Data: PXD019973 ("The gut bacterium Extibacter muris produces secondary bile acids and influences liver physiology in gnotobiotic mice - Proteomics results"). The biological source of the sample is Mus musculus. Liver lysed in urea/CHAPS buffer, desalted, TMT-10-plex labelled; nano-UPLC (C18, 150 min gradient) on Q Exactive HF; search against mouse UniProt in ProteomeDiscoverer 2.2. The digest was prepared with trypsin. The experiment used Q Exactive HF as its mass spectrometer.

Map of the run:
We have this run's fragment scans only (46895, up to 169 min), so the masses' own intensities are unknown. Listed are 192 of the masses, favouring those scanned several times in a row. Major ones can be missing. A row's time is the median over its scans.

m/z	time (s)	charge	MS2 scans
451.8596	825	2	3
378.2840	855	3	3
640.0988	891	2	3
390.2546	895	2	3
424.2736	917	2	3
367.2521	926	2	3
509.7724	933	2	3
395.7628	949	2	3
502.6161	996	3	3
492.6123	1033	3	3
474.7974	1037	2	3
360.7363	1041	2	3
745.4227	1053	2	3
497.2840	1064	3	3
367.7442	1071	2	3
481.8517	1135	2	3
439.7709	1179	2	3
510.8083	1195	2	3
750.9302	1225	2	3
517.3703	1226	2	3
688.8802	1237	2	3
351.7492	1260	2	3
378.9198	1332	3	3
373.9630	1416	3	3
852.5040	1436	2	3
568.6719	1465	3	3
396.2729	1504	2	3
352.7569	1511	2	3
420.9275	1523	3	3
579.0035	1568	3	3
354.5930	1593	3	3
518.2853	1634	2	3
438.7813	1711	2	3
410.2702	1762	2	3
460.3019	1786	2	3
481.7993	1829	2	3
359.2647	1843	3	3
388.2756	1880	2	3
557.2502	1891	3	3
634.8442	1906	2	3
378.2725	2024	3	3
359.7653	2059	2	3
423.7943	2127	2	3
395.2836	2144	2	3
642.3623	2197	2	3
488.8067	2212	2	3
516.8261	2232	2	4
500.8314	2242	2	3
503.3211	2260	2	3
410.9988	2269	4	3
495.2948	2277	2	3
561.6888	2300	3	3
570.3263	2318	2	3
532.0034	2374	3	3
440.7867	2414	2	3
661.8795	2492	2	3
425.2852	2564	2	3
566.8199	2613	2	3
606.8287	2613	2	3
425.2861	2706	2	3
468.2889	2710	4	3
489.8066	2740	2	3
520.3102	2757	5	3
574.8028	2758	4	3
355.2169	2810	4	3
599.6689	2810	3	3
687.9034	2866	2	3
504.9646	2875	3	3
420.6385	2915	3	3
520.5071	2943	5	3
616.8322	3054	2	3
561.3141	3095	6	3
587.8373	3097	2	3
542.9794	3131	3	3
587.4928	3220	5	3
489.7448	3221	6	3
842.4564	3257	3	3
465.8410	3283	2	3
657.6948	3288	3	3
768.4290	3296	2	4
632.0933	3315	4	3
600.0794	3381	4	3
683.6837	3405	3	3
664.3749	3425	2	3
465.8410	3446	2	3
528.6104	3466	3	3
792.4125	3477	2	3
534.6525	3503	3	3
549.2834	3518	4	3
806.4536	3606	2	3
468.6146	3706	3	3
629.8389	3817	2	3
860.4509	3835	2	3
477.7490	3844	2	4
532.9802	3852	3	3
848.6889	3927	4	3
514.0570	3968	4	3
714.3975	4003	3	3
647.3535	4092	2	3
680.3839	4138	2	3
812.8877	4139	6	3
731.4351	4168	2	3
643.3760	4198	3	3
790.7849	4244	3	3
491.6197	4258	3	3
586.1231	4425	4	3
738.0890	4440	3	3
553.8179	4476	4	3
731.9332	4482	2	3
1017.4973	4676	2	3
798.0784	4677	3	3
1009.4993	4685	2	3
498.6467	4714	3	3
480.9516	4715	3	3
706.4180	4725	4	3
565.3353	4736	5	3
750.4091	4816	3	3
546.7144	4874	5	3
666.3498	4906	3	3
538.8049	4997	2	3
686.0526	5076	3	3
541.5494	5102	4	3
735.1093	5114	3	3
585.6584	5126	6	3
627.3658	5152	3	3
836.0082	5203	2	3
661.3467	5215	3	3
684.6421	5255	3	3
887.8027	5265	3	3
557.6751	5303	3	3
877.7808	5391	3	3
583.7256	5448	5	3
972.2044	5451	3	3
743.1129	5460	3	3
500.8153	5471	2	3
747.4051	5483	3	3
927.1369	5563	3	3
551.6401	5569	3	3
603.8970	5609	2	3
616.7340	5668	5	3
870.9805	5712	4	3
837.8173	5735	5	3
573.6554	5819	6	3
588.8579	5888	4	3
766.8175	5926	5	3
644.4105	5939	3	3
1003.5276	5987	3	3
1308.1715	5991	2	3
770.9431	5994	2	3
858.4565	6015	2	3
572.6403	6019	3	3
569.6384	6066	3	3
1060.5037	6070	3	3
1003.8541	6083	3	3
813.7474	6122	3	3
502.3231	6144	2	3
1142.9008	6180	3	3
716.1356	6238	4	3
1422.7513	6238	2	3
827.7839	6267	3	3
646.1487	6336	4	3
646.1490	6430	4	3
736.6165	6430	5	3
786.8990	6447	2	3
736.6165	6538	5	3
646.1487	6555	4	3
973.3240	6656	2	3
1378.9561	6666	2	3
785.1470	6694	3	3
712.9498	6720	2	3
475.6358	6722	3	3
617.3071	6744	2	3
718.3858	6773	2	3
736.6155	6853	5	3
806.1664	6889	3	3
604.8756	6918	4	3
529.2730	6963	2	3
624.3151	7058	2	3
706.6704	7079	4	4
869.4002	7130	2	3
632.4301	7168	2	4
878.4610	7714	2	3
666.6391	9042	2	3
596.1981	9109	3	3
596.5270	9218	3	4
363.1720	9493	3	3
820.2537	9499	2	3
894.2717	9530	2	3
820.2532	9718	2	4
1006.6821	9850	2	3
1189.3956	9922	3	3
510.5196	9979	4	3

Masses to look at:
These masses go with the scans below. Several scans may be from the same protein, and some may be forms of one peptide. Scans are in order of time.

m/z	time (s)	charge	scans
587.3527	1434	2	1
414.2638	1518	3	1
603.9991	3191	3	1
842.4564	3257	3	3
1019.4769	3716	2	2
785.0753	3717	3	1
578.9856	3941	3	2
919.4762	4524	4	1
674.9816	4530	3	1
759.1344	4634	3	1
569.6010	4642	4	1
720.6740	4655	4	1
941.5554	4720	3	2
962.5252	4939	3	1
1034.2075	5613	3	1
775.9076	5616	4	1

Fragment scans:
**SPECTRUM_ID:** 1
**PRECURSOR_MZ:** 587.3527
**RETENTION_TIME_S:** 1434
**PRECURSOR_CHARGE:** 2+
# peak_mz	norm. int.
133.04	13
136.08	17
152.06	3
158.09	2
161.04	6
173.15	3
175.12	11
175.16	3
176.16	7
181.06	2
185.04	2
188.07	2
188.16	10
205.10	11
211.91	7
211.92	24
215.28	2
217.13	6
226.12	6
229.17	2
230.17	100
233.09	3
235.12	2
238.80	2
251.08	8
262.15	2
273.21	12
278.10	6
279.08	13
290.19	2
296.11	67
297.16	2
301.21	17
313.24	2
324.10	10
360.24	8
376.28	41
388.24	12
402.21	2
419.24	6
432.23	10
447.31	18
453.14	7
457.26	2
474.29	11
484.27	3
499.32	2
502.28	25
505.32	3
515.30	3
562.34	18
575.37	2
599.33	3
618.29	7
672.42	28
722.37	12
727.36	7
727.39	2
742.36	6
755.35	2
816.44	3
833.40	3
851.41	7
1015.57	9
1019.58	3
Call: [+229.1629]-ASNPQAK[+229.1629] (firm)
Fragment ions: whole tag 230.17; a1+ 273.21; int PQA 297.16; b1+ 301.21; a2+ 360.24; y1+ 376.28; b2+ 388.24; y2+ 447.31; a3+ 474.29; b3-H2O+ 484.27; b3+ 502.28; y3+ 575.37; b4+ 599.33; y4+ 672.42; b5+ 727.39

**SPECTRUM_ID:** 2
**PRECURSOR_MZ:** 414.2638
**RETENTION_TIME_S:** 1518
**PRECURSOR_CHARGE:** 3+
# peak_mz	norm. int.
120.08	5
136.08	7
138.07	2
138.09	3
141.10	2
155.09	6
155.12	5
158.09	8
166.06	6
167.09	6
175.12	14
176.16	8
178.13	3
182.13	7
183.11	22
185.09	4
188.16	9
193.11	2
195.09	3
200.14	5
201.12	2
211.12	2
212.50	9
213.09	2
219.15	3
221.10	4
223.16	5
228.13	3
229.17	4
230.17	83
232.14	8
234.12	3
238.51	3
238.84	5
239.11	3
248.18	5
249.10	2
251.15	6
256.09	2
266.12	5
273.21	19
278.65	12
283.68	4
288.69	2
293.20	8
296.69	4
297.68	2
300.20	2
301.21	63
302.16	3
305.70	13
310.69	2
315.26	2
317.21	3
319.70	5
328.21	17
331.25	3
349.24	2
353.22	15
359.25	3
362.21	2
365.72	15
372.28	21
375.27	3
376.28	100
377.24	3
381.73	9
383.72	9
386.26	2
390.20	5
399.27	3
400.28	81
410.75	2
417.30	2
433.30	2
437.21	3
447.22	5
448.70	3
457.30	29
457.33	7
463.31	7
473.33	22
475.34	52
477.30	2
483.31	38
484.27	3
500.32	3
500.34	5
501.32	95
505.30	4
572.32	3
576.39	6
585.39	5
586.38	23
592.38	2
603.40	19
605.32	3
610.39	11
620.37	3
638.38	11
Call: [+229.1629]-AVTHQVK[+229.1629] (firm)
Fragment ions: int VT-H2O 183.11; int QV-CO 200.14; int VT 201.12; int TH-CO 211.12; int TH-H2O 221.10; int QV 228.13; whole tag 230.17; int TH 239.11; int HQ 266.12; a1+ 273.21; b1+ 301.21; b4-H2O++ 310.69; b4++ 319.70; y1-NH3+ 359.25; a2+ 372.28; y1+ 376.28; b5++ 383.72; b2+ 400.28; y2-H2O+ 457.33; a3+ 473.33; y2+ 475.34; b3-H2O+ 483.31; b3+ 501.32; y3-H2O+ 585.39; y3-NH3+ 586.38; y3+ 603.40; a4+ 610.39; b4-H2O+ 620.37; b4+ 638.38

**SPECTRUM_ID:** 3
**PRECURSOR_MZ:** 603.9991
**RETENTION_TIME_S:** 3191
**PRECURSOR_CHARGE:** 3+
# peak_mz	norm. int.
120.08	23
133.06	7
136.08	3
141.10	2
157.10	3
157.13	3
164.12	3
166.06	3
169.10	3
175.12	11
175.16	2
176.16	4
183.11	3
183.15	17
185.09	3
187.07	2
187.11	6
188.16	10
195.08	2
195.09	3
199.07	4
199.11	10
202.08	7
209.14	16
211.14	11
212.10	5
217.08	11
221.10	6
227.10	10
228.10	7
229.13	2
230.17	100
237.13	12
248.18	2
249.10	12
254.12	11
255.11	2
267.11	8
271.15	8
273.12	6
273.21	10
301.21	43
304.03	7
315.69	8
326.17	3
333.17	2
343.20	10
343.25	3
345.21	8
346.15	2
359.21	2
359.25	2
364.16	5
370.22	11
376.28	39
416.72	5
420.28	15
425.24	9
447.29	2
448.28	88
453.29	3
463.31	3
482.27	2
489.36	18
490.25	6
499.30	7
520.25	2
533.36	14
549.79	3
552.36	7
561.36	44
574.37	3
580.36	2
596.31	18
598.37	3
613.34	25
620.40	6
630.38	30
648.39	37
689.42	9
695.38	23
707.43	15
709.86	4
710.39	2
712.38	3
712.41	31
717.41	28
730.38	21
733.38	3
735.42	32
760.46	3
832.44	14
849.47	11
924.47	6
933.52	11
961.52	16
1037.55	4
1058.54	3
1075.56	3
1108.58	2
Call: [+229.1629]-AFLSSPEHVNRPIN (firm)
Fragment ions: imm. F 120.08; y1+ 133.06; int SP-CO 157.10; int PI-CO 183.15; int SP 185.09; int PE-CO 199.11; int HV-CO 209.14; int PI 211.14; int PE 227.10; whole tag 230.17; int HV 237.13; int EH-H2O 249.10; int EH 267.11; int NR 271.15; a1+ 273.21; b1+ 301.21; y3-NH3+ 326.17; y3+ 343.20; int PEH-H2O 346.15; int PEH 364.16; int VNR 370.22; y7-NH3++ 416.72; a2+ 420.28; y7++ 425.24; b2+ 448.28; y4-NH3+ 482.27; y4+ 499.30; a3+ 533.36; b8++ 549.79; b3+ 561.36; y5-NH3+ 596.31; y5+ 613.34; a4+ 620.40; b4-H2O+ 630.38; b4+ 648.39; y6-NH3+ 695.38; a5+ 707.43; y6+ 712.41; b5-H2O+ 717.41; int PEHVNR 733.38; b5+ 735.42; y7-NH3+ 832.44; y7+ 849.47; a7+ 933.52; b7+ 961.52; y9-NH3+ 1058.54; y9+ 1075.56

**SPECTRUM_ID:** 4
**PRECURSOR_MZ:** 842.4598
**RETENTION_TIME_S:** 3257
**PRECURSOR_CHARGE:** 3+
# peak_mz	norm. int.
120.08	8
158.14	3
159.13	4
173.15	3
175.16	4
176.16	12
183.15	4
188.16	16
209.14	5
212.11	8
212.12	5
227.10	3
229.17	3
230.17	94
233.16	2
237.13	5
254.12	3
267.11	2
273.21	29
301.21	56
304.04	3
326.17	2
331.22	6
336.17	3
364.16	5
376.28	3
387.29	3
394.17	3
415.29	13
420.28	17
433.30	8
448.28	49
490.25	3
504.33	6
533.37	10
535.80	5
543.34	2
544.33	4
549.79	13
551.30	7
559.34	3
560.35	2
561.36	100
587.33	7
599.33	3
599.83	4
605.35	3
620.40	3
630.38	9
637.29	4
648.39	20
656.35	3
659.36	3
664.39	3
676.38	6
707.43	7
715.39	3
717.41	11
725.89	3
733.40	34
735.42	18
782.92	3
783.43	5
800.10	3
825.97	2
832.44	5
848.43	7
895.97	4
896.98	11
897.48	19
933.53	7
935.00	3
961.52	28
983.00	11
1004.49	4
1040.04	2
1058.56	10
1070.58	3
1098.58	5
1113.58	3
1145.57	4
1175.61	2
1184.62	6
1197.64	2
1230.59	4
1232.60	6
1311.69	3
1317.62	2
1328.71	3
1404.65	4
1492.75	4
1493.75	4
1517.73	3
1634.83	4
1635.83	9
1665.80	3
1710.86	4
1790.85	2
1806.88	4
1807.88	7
Call: [+229.1629]-AFLSSPEHVNRPINGN[+0.9840]GK[+229.1629]Q as its M+1 isotope (good)
Fragment ions: imm. F 120.08; int HV-CO 209.14; int PE 227.10; whole tag 230.17; int HV 237.13; int EH 267.11; a1+ 273.21; b1+ 301.21; int PEH 364.16; int GK[+229.1629]-CO 387.29; int GK[+229.1629] 415.29; a2+ 420.28; b2+ 448.28; y2+ 504.33; a3+ 533.37; b3-H2O+ 543.34; y3-NH3+ 544.33; b8++ 549.79; b3+ 561.36; int GN[+0.9840]GK[+229.1629] 587.33; b9++ 599.33; b9++ iso1 599.83; a4+ 620.40; b4-H2O+ 630.38; b4+ 648.39; b10++ 656.35; y4-NH3+ 659.36; y4+ 676.38; a5+ 707.43; b5-H2O+ 717.41; b11-NH3++ 725.89; y5+ 733.40; b5+ 735.42; b12++ 782.92; b12++ iso1 783.43; a7+ 933.53; b7+ 961.52; a8+ 1070.58; b8+ 1098.58; b9+ 1197.64; b10+ 1311.69

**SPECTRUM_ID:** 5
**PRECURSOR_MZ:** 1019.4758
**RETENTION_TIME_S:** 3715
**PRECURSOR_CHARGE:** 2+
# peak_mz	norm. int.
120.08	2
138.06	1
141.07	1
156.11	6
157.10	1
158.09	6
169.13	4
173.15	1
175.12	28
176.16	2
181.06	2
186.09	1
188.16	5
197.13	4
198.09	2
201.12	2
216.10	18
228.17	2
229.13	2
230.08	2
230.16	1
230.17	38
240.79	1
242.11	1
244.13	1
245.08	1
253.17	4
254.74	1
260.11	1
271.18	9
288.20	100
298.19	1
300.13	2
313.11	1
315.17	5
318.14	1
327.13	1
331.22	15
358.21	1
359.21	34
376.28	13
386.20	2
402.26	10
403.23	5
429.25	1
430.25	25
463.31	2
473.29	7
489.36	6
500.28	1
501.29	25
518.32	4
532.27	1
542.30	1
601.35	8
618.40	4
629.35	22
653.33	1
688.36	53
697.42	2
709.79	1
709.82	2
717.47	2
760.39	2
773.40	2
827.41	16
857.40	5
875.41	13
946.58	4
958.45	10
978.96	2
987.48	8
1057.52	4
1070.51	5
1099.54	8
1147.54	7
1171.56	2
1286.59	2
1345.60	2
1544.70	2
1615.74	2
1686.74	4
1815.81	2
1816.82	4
Call: [+229.1629]-EAAQMDM[+15.9949]VNDGVEDLR (firm)
Fragment ions: int GV 157.10; y1-NH3+ 158.09; y1+ 175.12; int ND 230.08; whole tag 230.17; int ED 245.08; int QM 260.11; y2-NH3+ 271.18; y2+ 288.20; a1+ 331.22; b1+ 359.21; y3-NH3+ 386.20; a2+ 402.26; y3+ 403.23; b2+ 430.25; a3+ 473.29; b3+ 501.29; y4+ 532.27; a4+ 601.35; b4+ 629.35; y6+ 688.36; b5+ 760.39; b6-H2O+ 857.40; b6+ 875.41; b7-CH4SO+ 958.45; precursor-CH4SO++ 987.48; b8-CH4SO+ 1057.52; y10-CH4SO+ 1099.54; b9-CH4SO+ 1171.56; b10-CH4SO+ 1286.59; y12-CH4SO+ 1345.60; y14-CH4SO+ 1544.70; y15-CH4SO+ 1615.74; b14-CH4SO+ 1686.74

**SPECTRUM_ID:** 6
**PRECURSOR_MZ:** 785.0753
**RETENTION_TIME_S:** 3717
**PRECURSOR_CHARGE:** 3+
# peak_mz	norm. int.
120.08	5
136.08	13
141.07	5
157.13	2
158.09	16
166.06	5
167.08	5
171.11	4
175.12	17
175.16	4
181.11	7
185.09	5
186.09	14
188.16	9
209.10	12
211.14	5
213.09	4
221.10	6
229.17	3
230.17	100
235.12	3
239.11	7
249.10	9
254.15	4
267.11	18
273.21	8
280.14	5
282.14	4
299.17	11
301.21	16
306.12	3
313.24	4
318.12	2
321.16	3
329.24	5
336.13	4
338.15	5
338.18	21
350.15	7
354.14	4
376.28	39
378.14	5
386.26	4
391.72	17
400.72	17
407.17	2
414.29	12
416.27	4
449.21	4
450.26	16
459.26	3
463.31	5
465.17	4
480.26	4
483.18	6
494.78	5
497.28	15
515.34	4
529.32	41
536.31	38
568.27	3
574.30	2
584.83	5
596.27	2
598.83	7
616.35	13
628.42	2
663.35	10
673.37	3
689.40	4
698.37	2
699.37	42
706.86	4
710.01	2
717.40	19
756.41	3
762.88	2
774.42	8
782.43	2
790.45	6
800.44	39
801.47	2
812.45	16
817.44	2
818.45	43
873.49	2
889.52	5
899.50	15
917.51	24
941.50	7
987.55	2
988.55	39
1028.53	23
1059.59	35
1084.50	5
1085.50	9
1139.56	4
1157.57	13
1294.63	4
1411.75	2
Call: [+229.1629]-ALDSTTVAAHESEIYC[+57.0215]K[+229.1629] (firm)
Fragment ions: imm. Y 136.08; int VA 171.11; int AH-CO 181.11; int AH 209.10; whole tag 230.17; int HE-CO 239.11; int HE-H2O 249.10; int HE 267.11; a1+ 273.21; int AAH 280.14; b1+ 301.21; int HES-H2O 336.13; int AHE 338.15; int HES 354.14; y1+ 376.28; b2+ 414.29; int HESE 483.18; b3+ 529.32; y2+ 536.31; b10++ 598.83; b4+ 616.35; b11++ 663.35; a5+ 689.40; y3+ 699.37; b12++ 706.86; b5+ 717.40; a6+ 790.45; b6-H2O+ 800.44; y4+ 812.45; b6+ 818.45; a7+ 889.52; b7-H2O+ 899.50; b7+ 917.51; y5+ 941.50; b8+ 988.55; y6+ 1028.53; b9+ 1059.59; y7-H2O+ 1139.56; y7+ 1157.57; y8+ 1294.63

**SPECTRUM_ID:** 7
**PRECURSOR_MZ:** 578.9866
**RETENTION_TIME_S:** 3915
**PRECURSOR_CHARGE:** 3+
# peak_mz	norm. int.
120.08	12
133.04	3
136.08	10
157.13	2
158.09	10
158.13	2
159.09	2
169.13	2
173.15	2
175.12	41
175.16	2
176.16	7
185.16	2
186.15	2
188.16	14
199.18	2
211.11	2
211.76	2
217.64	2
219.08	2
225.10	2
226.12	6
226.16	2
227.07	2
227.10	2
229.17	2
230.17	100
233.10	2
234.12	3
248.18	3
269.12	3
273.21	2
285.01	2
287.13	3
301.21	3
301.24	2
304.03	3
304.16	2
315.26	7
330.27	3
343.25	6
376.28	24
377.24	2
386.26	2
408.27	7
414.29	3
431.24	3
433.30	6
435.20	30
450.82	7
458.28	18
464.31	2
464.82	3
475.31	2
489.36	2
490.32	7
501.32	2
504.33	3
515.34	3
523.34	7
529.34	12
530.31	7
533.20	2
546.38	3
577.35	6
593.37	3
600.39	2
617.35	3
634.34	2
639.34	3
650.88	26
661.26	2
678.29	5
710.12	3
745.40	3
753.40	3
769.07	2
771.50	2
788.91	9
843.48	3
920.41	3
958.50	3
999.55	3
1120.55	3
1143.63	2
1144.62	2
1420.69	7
Call: [+229.1629]-IDK[+229.1629]LEQDMER (firm)
Fragment ions: y1-NH3+ 158.09; y1+ 175.12; whole tag 230.17; y2-NH3+ 287.13; y2+ 304.16; a1+ 315.26; b1+ 343.25; b3++ 408.27; y3+ 435.20; b2+ 458.28; b4++ 464.82; b5++ 529.34; y4-NH3+ 533.20; b6++ 593.37; int K[+229.1629]LE 600.39; y8++ 639.34; b7++ 650.88; y5-NH3+ 661.26; y5+ 678.29; y7+ 920.41

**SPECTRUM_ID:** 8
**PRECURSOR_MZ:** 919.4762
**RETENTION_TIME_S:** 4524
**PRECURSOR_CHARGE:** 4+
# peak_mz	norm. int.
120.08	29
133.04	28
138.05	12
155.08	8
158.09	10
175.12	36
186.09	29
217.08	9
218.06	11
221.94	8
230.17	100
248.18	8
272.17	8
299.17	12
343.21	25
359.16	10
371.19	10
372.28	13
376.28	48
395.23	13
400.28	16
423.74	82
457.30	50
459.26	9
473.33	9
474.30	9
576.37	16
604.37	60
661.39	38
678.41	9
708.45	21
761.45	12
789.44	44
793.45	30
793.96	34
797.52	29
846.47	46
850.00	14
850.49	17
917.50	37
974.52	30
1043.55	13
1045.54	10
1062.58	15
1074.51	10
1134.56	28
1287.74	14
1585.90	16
Call: [+229.1629]-GIGFGQGAGC[+57.0215]LSTDTGEHLGLQFQQSPK[+229.1629]PAR as its M+2 isotope (good) / [+229.1629]-GIGFGQGAGC[+57.0215]LSTDTGEHLGLQ[+0.9840]FQQSPK[+229.1629]PAR as its M+1 isotope (speculative)
Fragment ions under the best match: imm. F 120.08; imm. C(cam) 133.04; y1-NH3+ 158.09; y1+ 175.12; int GQ 186.09; int TD 217.08; int GC[+57.0215] 218.06; whole tag 230.17; int GLQ 299.17; y3+ 343.21; a2+ 372.28; b2+ 400.28; b3+ 457.30; a4+ 576.37; b4+ 604.37; b5+ 661.39; a6+ 761.45; b6+ 789.44; y12++ 793.45; y12++ iso1 793.96; y5+ 797.52; b7+ 846.47; y13++ 850.00; y13++ iso1 850.49; b8+ 917.50; b9+ 974.52; b10+ 1134.56; y9+ 1287.74; y12+ 1585.90

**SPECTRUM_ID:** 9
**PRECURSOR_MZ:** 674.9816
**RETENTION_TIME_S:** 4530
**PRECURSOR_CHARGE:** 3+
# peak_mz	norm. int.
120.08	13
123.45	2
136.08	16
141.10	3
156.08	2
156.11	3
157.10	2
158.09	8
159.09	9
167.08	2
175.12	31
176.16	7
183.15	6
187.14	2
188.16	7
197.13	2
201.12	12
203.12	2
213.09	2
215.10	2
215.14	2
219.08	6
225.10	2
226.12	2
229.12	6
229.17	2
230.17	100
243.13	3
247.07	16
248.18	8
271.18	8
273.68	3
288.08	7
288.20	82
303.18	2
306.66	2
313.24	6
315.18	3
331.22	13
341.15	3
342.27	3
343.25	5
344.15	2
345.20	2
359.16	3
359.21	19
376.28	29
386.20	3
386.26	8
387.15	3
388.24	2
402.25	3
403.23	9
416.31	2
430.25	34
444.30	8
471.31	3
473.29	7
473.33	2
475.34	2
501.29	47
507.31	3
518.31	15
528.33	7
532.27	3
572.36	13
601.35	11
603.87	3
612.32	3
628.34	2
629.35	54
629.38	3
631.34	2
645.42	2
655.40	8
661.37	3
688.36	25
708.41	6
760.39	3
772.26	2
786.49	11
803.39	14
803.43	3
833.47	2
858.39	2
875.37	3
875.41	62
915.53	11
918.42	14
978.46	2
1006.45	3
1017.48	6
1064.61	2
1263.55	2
Relative to scan 5, the neutral mass is about 15.01 Da lighter. Recurring here: scan 5's b4+, b5+, b6+, y1+, y2+, y3+, y4+ and y6+.
Call: [+229.1629]-EAAQMDMVN[+0.9840]DGVEDLR (firm)
Fragment ions: int GV 157.10; y1-NH3+ 158.09; y1+ 175.12; int VE-CO 201.12; int VN[+0.9840] 215.10; int MD-CO 219.08; int VE 229.12; whole tag 230.17; int MD 247.07; y2-NH3+ 271.18; int N[+0.9840]DG 288.08; y2+ 288.20; a1+ 331.22; int VED 344.15; b1+ 359.21; y3-NH3+ 386.20; int VN[+0.9840]DG 387.15; a2+ 402.25; y3+ 403.23; b2+ 430.25; a3+ 473.29; b3+ 501.29; y4+ 532.27; a4+ 601.35; b4-NH3+ 612.32; b4+ 629.35; y5+ 631.34; y6+ 688.36; b5+ 760.39; y7+ 803.39; b6-NH3+ 858.39; b6+ 875.41; y8+ 918.42; a7+ 978.46; b7+ 1006.45; y9+ 1017.48; y11+ 1263.55

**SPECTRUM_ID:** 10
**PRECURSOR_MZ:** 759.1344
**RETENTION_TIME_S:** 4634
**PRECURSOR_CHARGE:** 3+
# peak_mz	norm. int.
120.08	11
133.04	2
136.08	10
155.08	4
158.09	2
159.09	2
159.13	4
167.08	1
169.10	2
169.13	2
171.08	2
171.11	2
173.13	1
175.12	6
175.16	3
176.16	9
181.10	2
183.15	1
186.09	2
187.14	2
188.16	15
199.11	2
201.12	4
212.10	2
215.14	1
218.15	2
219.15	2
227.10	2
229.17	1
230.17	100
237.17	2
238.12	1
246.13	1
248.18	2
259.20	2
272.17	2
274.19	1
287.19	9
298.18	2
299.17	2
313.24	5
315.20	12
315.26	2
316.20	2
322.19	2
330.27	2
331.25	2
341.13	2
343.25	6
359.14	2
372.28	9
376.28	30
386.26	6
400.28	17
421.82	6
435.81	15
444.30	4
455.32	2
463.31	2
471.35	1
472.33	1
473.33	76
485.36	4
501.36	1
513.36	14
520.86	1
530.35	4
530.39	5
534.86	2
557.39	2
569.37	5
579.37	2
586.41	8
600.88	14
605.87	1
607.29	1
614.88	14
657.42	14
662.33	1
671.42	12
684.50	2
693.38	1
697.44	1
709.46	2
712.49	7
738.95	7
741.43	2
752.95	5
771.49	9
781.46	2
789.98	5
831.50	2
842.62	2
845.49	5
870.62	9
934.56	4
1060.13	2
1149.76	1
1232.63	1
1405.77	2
Call: [+229.1629]-GLLK[+229.1629]PTC[+57.0215]LYGQLPK[+229.1629] (firm)
Fragment ions: imm. C(cam) 133.04; imm. Y 136.08; int GQ-CO 158.09; int PT-CO 171.11; int PT-H2O 181.10; int GQ 186.09; int PT 199.11; whole tag 230.17; y2++ 237.17; a1+ 259.20; b1+ 287.19; int GQL 299.17; int PTC[+57.0215]-H2O 341.13; int PTC[+57.0215] 359.14; a2+ 372.28; y1+ 376.28; b2+ 400.28; b4++ 435.81; y2-H2O+ 455.32; int LK[+229.1629] 471.35; y2+ 473.33; a3+ 485.36; b3+ 513.36; b6++ 534.86; y3+ 586.41; b7-H2O++ 605.87; b7++ 614.88; b8++ 671.42; y4-NH3+ 697.44; b9++ 752.95; y5+ 771.49; b10++ 781.46; a4+ 842.62; b11++ 845.49; b4+ 870.62; y6+ 934.56; y10+ 1405.77

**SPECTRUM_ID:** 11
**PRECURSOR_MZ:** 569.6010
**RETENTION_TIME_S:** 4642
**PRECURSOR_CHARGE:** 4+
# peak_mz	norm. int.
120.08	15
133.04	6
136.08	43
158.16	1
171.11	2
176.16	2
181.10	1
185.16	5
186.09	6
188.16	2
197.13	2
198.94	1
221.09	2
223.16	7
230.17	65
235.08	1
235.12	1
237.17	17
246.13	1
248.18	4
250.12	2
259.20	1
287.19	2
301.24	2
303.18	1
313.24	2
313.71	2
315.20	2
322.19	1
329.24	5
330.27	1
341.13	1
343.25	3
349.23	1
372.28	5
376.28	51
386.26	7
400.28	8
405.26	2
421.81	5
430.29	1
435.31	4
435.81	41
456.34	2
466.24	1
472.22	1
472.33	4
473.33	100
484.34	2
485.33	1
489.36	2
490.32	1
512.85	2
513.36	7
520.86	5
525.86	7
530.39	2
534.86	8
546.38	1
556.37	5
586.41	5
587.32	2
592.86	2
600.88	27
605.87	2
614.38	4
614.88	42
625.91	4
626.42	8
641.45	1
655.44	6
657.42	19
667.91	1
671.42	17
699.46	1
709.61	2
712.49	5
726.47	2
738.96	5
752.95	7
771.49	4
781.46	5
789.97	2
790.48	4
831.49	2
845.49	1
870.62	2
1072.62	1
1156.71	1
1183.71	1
The same neutral mass as scan 10, in a different charge state and at about the same time. The peaks in common include that scan's b9++, b10++, b11++, y1+, y2+, y2++, y3+ and y5+.
Call: [+229.1629]-GLLK[+229.1629]PTC[+57.0215]LYGQLPK[+229.1629] (firm)
Fragment ions: imm. C(cam) 133.04; imm. Y 136.08; int GQ 186.09; int YG 221.09; whole tag 230.17; y2++ 237.17; a1+ 259.20; b1+ 287.19; a2+ 372.28; y1+ 376.28; b2+ 400.28; b4++ 435.81; int PTC[+57.0215]L 472.22; y2+ 473.33; b5++ 484.34; b3+ 513.36; b6-H2O++ 525.86; b6++ 534.86; int K[+229.1629]PT 556.37; y3+ 586.41; b7-H2O++ 605.87; b7++ 614.88; b8++ 671.42; b9++ 752.95; y5+ 771.49; b10++ 781.46; b11++ 845.49; b4+ 870.62

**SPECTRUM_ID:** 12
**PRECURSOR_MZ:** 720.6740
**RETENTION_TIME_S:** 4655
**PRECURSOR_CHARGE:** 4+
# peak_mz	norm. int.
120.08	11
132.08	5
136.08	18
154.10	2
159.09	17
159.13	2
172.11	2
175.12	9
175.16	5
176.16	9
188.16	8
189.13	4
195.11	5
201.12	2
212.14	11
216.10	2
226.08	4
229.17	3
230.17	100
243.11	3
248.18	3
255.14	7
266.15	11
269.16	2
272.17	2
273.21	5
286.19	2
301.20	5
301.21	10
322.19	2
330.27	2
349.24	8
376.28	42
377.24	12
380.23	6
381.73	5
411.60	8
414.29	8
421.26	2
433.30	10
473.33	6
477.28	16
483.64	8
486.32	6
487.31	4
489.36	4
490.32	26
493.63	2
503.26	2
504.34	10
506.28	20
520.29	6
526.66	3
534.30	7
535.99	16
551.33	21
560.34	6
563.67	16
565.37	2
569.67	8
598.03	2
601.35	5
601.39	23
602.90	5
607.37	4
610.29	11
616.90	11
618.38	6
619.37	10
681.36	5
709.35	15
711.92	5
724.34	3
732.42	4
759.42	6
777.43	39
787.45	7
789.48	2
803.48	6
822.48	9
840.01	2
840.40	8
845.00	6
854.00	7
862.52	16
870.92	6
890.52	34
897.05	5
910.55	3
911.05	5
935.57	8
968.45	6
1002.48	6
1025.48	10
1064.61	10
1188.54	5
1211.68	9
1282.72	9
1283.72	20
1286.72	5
Call: [+229.1629]-ALPGH[+57.0215]LK[+229.1629]PFETLLSQNQGGK[+229.1629] (fair)
Fragment ions: imm. F 120.08; whole tag 230.17; int QGG 243.11; a1+ 273.21; b1+ 301.21; y1+ 376.28; b5++ 381.73; b7+++ 411.60; b2+ 414.29; y2+ 433.30; y3+ 490.32; b10+++ 535.99; b11+++ 569.67; y4-NH3+ 601.35; b12+++ 607.37; b7++ 616.90; y4+ 618.38; y5+ 732.42; b10++ 803.48; b11-H2O++ 845.00; b11++ 854.00; b12++ 910.55; b12++ iso1 911.05

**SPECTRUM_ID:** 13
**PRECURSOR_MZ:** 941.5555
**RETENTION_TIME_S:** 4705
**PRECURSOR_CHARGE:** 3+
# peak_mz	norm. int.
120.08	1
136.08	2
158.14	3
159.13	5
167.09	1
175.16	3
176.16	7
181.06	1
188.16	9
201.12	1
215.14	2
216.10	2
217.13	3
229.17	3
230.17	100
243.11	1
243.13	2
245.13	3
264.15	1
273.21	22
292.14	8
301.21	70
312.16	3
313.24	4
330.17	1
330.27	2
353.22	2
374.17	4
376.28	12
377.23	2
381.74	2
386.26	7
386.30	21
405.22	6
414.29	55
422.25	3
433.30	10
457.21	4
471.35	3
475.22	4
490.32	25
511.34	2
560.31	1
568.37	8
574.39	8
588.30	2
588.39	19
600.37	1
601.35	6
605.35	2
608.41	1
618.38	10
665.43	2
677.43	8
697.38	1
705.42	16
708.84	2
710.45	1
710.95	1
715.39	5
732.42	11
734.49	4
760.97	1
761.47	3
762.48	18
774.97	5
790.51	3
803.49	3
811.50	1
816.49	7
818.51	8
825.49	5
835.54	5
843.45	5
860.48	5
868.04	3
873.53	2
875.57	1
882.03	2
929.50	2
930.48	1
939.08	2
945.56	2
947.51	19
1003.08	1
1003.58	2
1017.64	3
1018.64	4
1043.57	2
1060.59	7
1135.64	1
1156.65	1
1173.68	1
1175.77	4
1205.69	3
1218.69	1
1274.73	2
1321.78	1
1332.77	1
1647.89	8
Call: [+229.1629]-ALPGHLK[+229.1629]PFETLLSQNQGGK[+229.1629] (firm)
Fragment ions: imm. F 120.08; int LS 201.12; int TL 215.14; int SQ 216.10; int PF-CO 217.13; whole tag 230.17; int QN 243.11; int PF 245.13; a1+ 273.21; int PGH 292.14; b1+ 301.21; b5++ 353.22; int PFE 374.17; y1+ 376.28; a2+ 386.30; int LPGH 405.22; b2+ 414.29; y2+ 433.30; int LK[+229.1629] 471.35; int PFET 475.22; y3+ 490.32; b3+ 511.34; b4+ 568.37; int PFETL 588.30; b7++ 588.39; y4-H2O+ 600.37; y4-NH3+ 601.35; int HLK[+229.1629] 608.41; y4+ 618.38; int GHLK[+229.1629] 665.43; a5+ 677.43; b5+ 705.42; b9++ 710.45; b9++ iso1 710.95; y5-NH3+ 715.39; y5+ 732.42; int PGHLK[+229.1629] 762.48; b10++ 774.97; a6+ 790.51; b11-H2O++ 816.49; b6+ 818.51; b11++ 825.49; y6-NH3+ 843.45; y6+ 860.48; b12++ 882.03; y7-H2O+ 929.50; y7-NH3+ 930.48; y7+ 947.51; y14++ 1003.08; y14++ iso1 1003.58; y8-NH3+ 1043.57; y8+ 1060.59; y17++ 1156.65; y9+ 1173.68; b7+ 1175.77; y10+ 1274.73; y13+ 1647.89

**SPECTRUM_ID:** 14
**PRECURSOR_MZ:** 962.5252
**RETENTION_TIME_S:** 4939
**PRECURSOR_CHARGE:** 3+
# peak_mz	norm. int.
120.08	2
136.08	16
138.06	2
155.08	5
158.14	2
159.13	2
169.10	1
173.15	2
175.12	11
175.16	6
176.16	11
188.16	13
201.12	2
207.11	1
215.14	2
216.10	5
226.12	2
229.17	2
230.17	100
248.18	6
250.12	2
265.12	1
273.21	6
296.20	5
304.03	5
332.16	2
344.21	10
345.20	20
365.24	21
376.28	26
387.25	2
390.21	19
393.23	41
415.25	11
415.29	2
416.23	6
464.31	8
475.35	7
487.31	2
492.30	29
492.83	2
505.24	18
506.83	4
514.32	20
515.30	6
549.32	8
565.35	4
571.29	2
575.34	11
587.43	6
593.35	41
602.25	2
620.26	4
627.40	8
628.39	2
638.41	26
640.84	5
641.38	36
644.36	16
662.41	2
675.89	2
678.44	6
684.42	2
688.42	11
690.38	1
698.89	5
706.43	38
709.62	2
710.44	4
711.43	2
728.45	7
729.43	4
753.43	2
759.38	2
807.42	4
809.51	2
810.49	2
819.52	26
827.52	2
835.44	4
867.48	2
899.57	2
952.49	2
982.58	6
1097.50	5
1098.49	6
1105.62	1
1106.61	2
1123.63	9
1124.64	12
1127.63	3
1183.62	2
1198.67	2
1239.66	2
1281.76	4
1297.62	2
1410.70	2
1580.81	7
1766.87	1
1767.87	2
Call: [+229.1629]-YVTLIYTNYEN[+0.9840]GK[+229.1629]NDYVK[+229.1629] (firm)
Fragment ions: imm. Y 136.08; int VT 201.12; int TL 215.14; int TN 216.10; whole tag 230.17; int YT 265.12; a1+ 365.24; y1+ 376.28; b1+ 393.23; int GK[+229.1629] 415.29; a2+ 464.31; y2+ 475.35; b2+ 492.30; a3+ 565.35; b3-H2O+ 575.34; b3+ 593.35; y3+ 638.41; y7++ 641.38; int N[+0.9840]GK[+229.1629]N 644.36; a4+ 678.44; b4-H2O+ 688.42; y8-NH3++ 690.38; y8++ 698.89; b4+ 706.43; y4+ 753.43; b5+ 819.52; y5+ 867.48; y12++ 952.49; b6+ 982.58; y7+ 1281.76

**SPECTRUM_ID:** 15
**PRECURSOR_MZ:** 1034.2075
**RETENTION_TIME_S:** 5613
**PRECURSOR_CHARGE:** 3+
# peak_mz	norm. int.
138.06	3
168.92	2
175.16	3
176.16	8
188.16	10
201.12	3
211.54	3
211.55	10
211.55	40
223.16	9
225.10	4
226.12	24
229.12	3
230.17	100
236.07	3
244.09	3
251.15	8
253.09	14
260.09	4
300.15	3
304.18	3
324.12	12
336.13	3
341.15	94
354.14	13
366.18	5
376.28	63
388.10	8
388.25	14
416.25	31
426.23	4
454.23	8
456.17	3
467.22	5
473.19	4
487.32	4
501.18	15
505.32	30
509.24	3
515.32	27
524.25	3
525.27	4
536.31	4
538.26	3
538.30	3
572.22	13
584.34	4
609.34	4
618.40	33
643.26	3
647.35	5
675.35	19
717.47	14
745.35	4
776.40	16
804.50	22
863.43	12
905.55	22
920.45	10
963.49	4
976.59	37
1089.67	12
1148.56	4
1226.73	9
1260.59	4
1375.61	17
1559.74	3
Call: [+229.1629]-WVC[+57.0215]TSGDPQDLAVTDHLATSVLEK[+229.1629] (firm)
Fragment ions: int VT 201.12; int HL-CO 223.16; int DH-CO 225.10; int PQ 226.12; int DL 229.12; whole tag 230.17; int QD 244.09; int HL 251.15; int DH 253.09; int SGD 260.09; int DLA 300.15; int TDH-H2O 336.13; int DPQ 341.15; int TDH 354.14; int DHL 366.18; y1+ 376.28; a1+ 388.25; b1+ 416.25; int PQDL 454.23; int DPQD 456.17; int TDHL 467.22; a2+ 487.32; y2+ 505.32; b2+ 515.32; int PQDLA 525.27; y3+ 618.40; a3+ 647.35; b3+ 675.35; y4+ 717.47; b4+ 776.40; y5+ 804.50; b5+ 863.43; y6+ 905.55; b6+ 920.45; y7+ 976.59; y8+ 1089.67; y9+ 1226.73; b9+ 1260.59; b10+ 1375.61; b12+ 1559.74

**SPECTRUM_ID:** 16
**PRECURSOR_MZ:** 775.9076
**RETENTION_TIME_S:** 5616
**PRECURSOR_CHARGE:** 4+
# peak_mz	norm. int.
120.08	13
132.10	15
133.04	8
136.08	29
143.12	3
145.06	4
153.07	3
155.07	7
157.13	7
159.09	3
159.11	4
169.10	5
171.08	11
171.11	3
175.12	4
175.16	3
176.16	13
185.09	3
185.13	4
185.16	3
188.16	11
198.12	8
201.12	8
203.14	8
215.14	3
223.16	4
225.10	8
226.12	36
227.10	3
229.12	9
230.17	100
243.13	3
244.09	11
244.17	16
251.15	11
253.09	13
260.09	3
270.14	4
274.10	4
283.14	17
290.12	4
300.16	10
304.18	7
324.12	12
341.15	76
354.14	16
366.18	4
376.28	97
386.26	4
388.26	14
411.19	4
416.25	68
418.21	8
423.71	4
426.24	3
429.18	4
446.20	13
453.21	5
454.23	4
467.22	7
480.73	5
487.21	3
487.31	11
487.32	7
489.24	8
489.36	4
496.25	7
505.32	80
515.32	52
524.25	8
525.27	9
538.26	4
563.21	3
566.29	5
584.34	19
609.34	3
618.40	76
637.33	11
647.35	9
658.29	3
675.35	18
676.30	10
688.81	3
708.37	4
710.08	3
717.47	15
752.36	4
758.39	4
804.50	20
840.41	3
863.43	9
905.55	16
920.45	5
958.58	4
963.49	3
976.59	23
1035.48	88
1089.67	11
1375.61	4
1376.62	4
Same neutral mass as scan 15, at another charge and at about the same time. Recurring here: that scan's y1+, y2+, y3+, y4+, y5+, y6+, y7+ and y8+.
Call: [+229.1629]-WVC[+57.0215]TSGDPQDLAVTDHLATSVLEK[+229.1629] (firm)
Fragment ions: imm. C(cam) 133.04; int AV-CO 143.12; int SG 145.06; int LA-CO 157.13; imm. W 159.09; int AV 171.11; int LA 185.13; int PQ-CO 198.12; int VT 201.12; int LE-CO 215.14; int HL-CO 223.16; int DH-CO 225.10; int PQ 226.12; int DL 229.12; whole tag 230.17; int LE 243.13; int QD 244.09; int HL 251.15; int DH 253.09; int SGD 260.09; int DLA 300.16; int DPQ 341.15; int TDH 354.14; int DHL 366.18; y1+ 376.28; a1+ 388.26; b1+ 416.25; int VTDH 453.21; int PQDL 454.23; int TDHL 467.22; y2-H2O+ 487.31; a2+ 487.32; y2+ 505.32; b2+ 515.32; int PQDLA 525.27; y3+ 618.40; a3+ 647.35; b3+ 675.35; y4+ 717.47; b4-H2O+ 758.39; y5+ 804.50; b5+ 863.43; y6+ 905.55; b6+ 920.45; y7-H2O+ 958.58; y7+ 976.59; b7+ 1035.48; y8+ 1089.67; b10+ 1375.61; b10+ iso1 1376.62

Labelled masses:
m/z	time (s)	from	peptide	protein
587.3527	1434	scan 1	[+229.1629]-ASNPQAK[+229.1629]	Cobll1
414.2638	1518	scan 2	[+229.1629]-AVTHQVK[+229.1629]	Zc3h15
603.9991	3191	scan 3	[+229.1629]-AFLSSPEHVNRPIN	Gstp1 (or a close relative)
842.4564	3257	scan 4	[+229.1629]-AFLSSPEHVNRPINGN[+0.9840]GK[+229.1629]Q as its M+1 isotope	Gstp1 (or a close relative)
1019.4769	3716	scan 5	[+229.1629]-EAAQMDM[+15.9949]VNDGVEDLR	Gstp1
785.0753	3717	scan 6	[+229.1629]-ALDSTTVAAHESEIYC[+57.0215]K[+229.1629]	Csrp3
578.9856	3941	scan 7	[+229.1629]-IDK[+229.1629]LEQDMER	Zc3h15
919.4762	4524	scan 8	[+229.1629]-GIGFGQGAGC[+57.0215]LSTDTGEHLGLQFQQSPK[+229.1629]PAR as its M+2 isotope	Csrp3
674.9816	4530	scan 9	[+229.1629]-EAAQMDMVN[+0.9840]DGVEDLR	Gstp1
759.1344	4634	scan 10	[+229.1629]-GLLK[+229.1629]PTC[+57.0215]LYGQLPK[+229.1629]	Gstp1 (or a close relative)
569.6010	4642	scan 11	[+229.1629]-GLLK[+229.1629]PTC[+57.0215]LYGQLPK[+229.1629]	Gstp1 (or a close relative)
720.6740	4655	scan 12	[+229.1629]-ALPGH[+57.0215]LK[+229.1629]PFETLLSQNQGGK[+229.1629] (uncertain)	Gstp1 (or a close relative), if the peptide is right
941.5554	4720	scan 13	[+229.1629]-ALPGHLK[+229.1629]PFETLLSQNQGGK[+229.1629]	Gstp1 (or a close relative)
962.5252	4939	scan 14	[+229.1629]-YVTLIYTNYEN[+0.9840]GK[+229.1629]NDYVK[+229.1629]	Gstp1
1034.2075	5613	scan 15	[+229.1629]-WVC[+57.0215]TSGDPQDLAVTDHLATSVLEK[+229.1629]	Uroc1
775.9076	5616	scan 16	[+229.1629]-WVC[+57.0215]TSGDPQDLAVTDHLATSVLEK[+229.1629]	Uroc1

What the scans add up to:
- Scans 2 and 7: 2 peptides of Zinc finger CCCH domain-containing protein 15 (Zc3h15, Q3TIV5). These scans cover residues 45-51 and 267-276 of its 426 residues.
- Scans 3, 4, 5, 9, 10, 11, 13 and 14: 6 peptides of Glutathione S-transferase P 1 (Gstp1, P19157). These scans cover residues 42-55, 86-101, 104-141 and 192-210 of its 210 residues. 4 of the peptides could also come from a close relative. Scan 12 may belong here too.
- Scans 6 and 8: 2 peptides of Cysteine and glycine-rich protein 3 (Csrp3, P50462). These scans cover residues 43-59 and 70-100 of its 194 residues.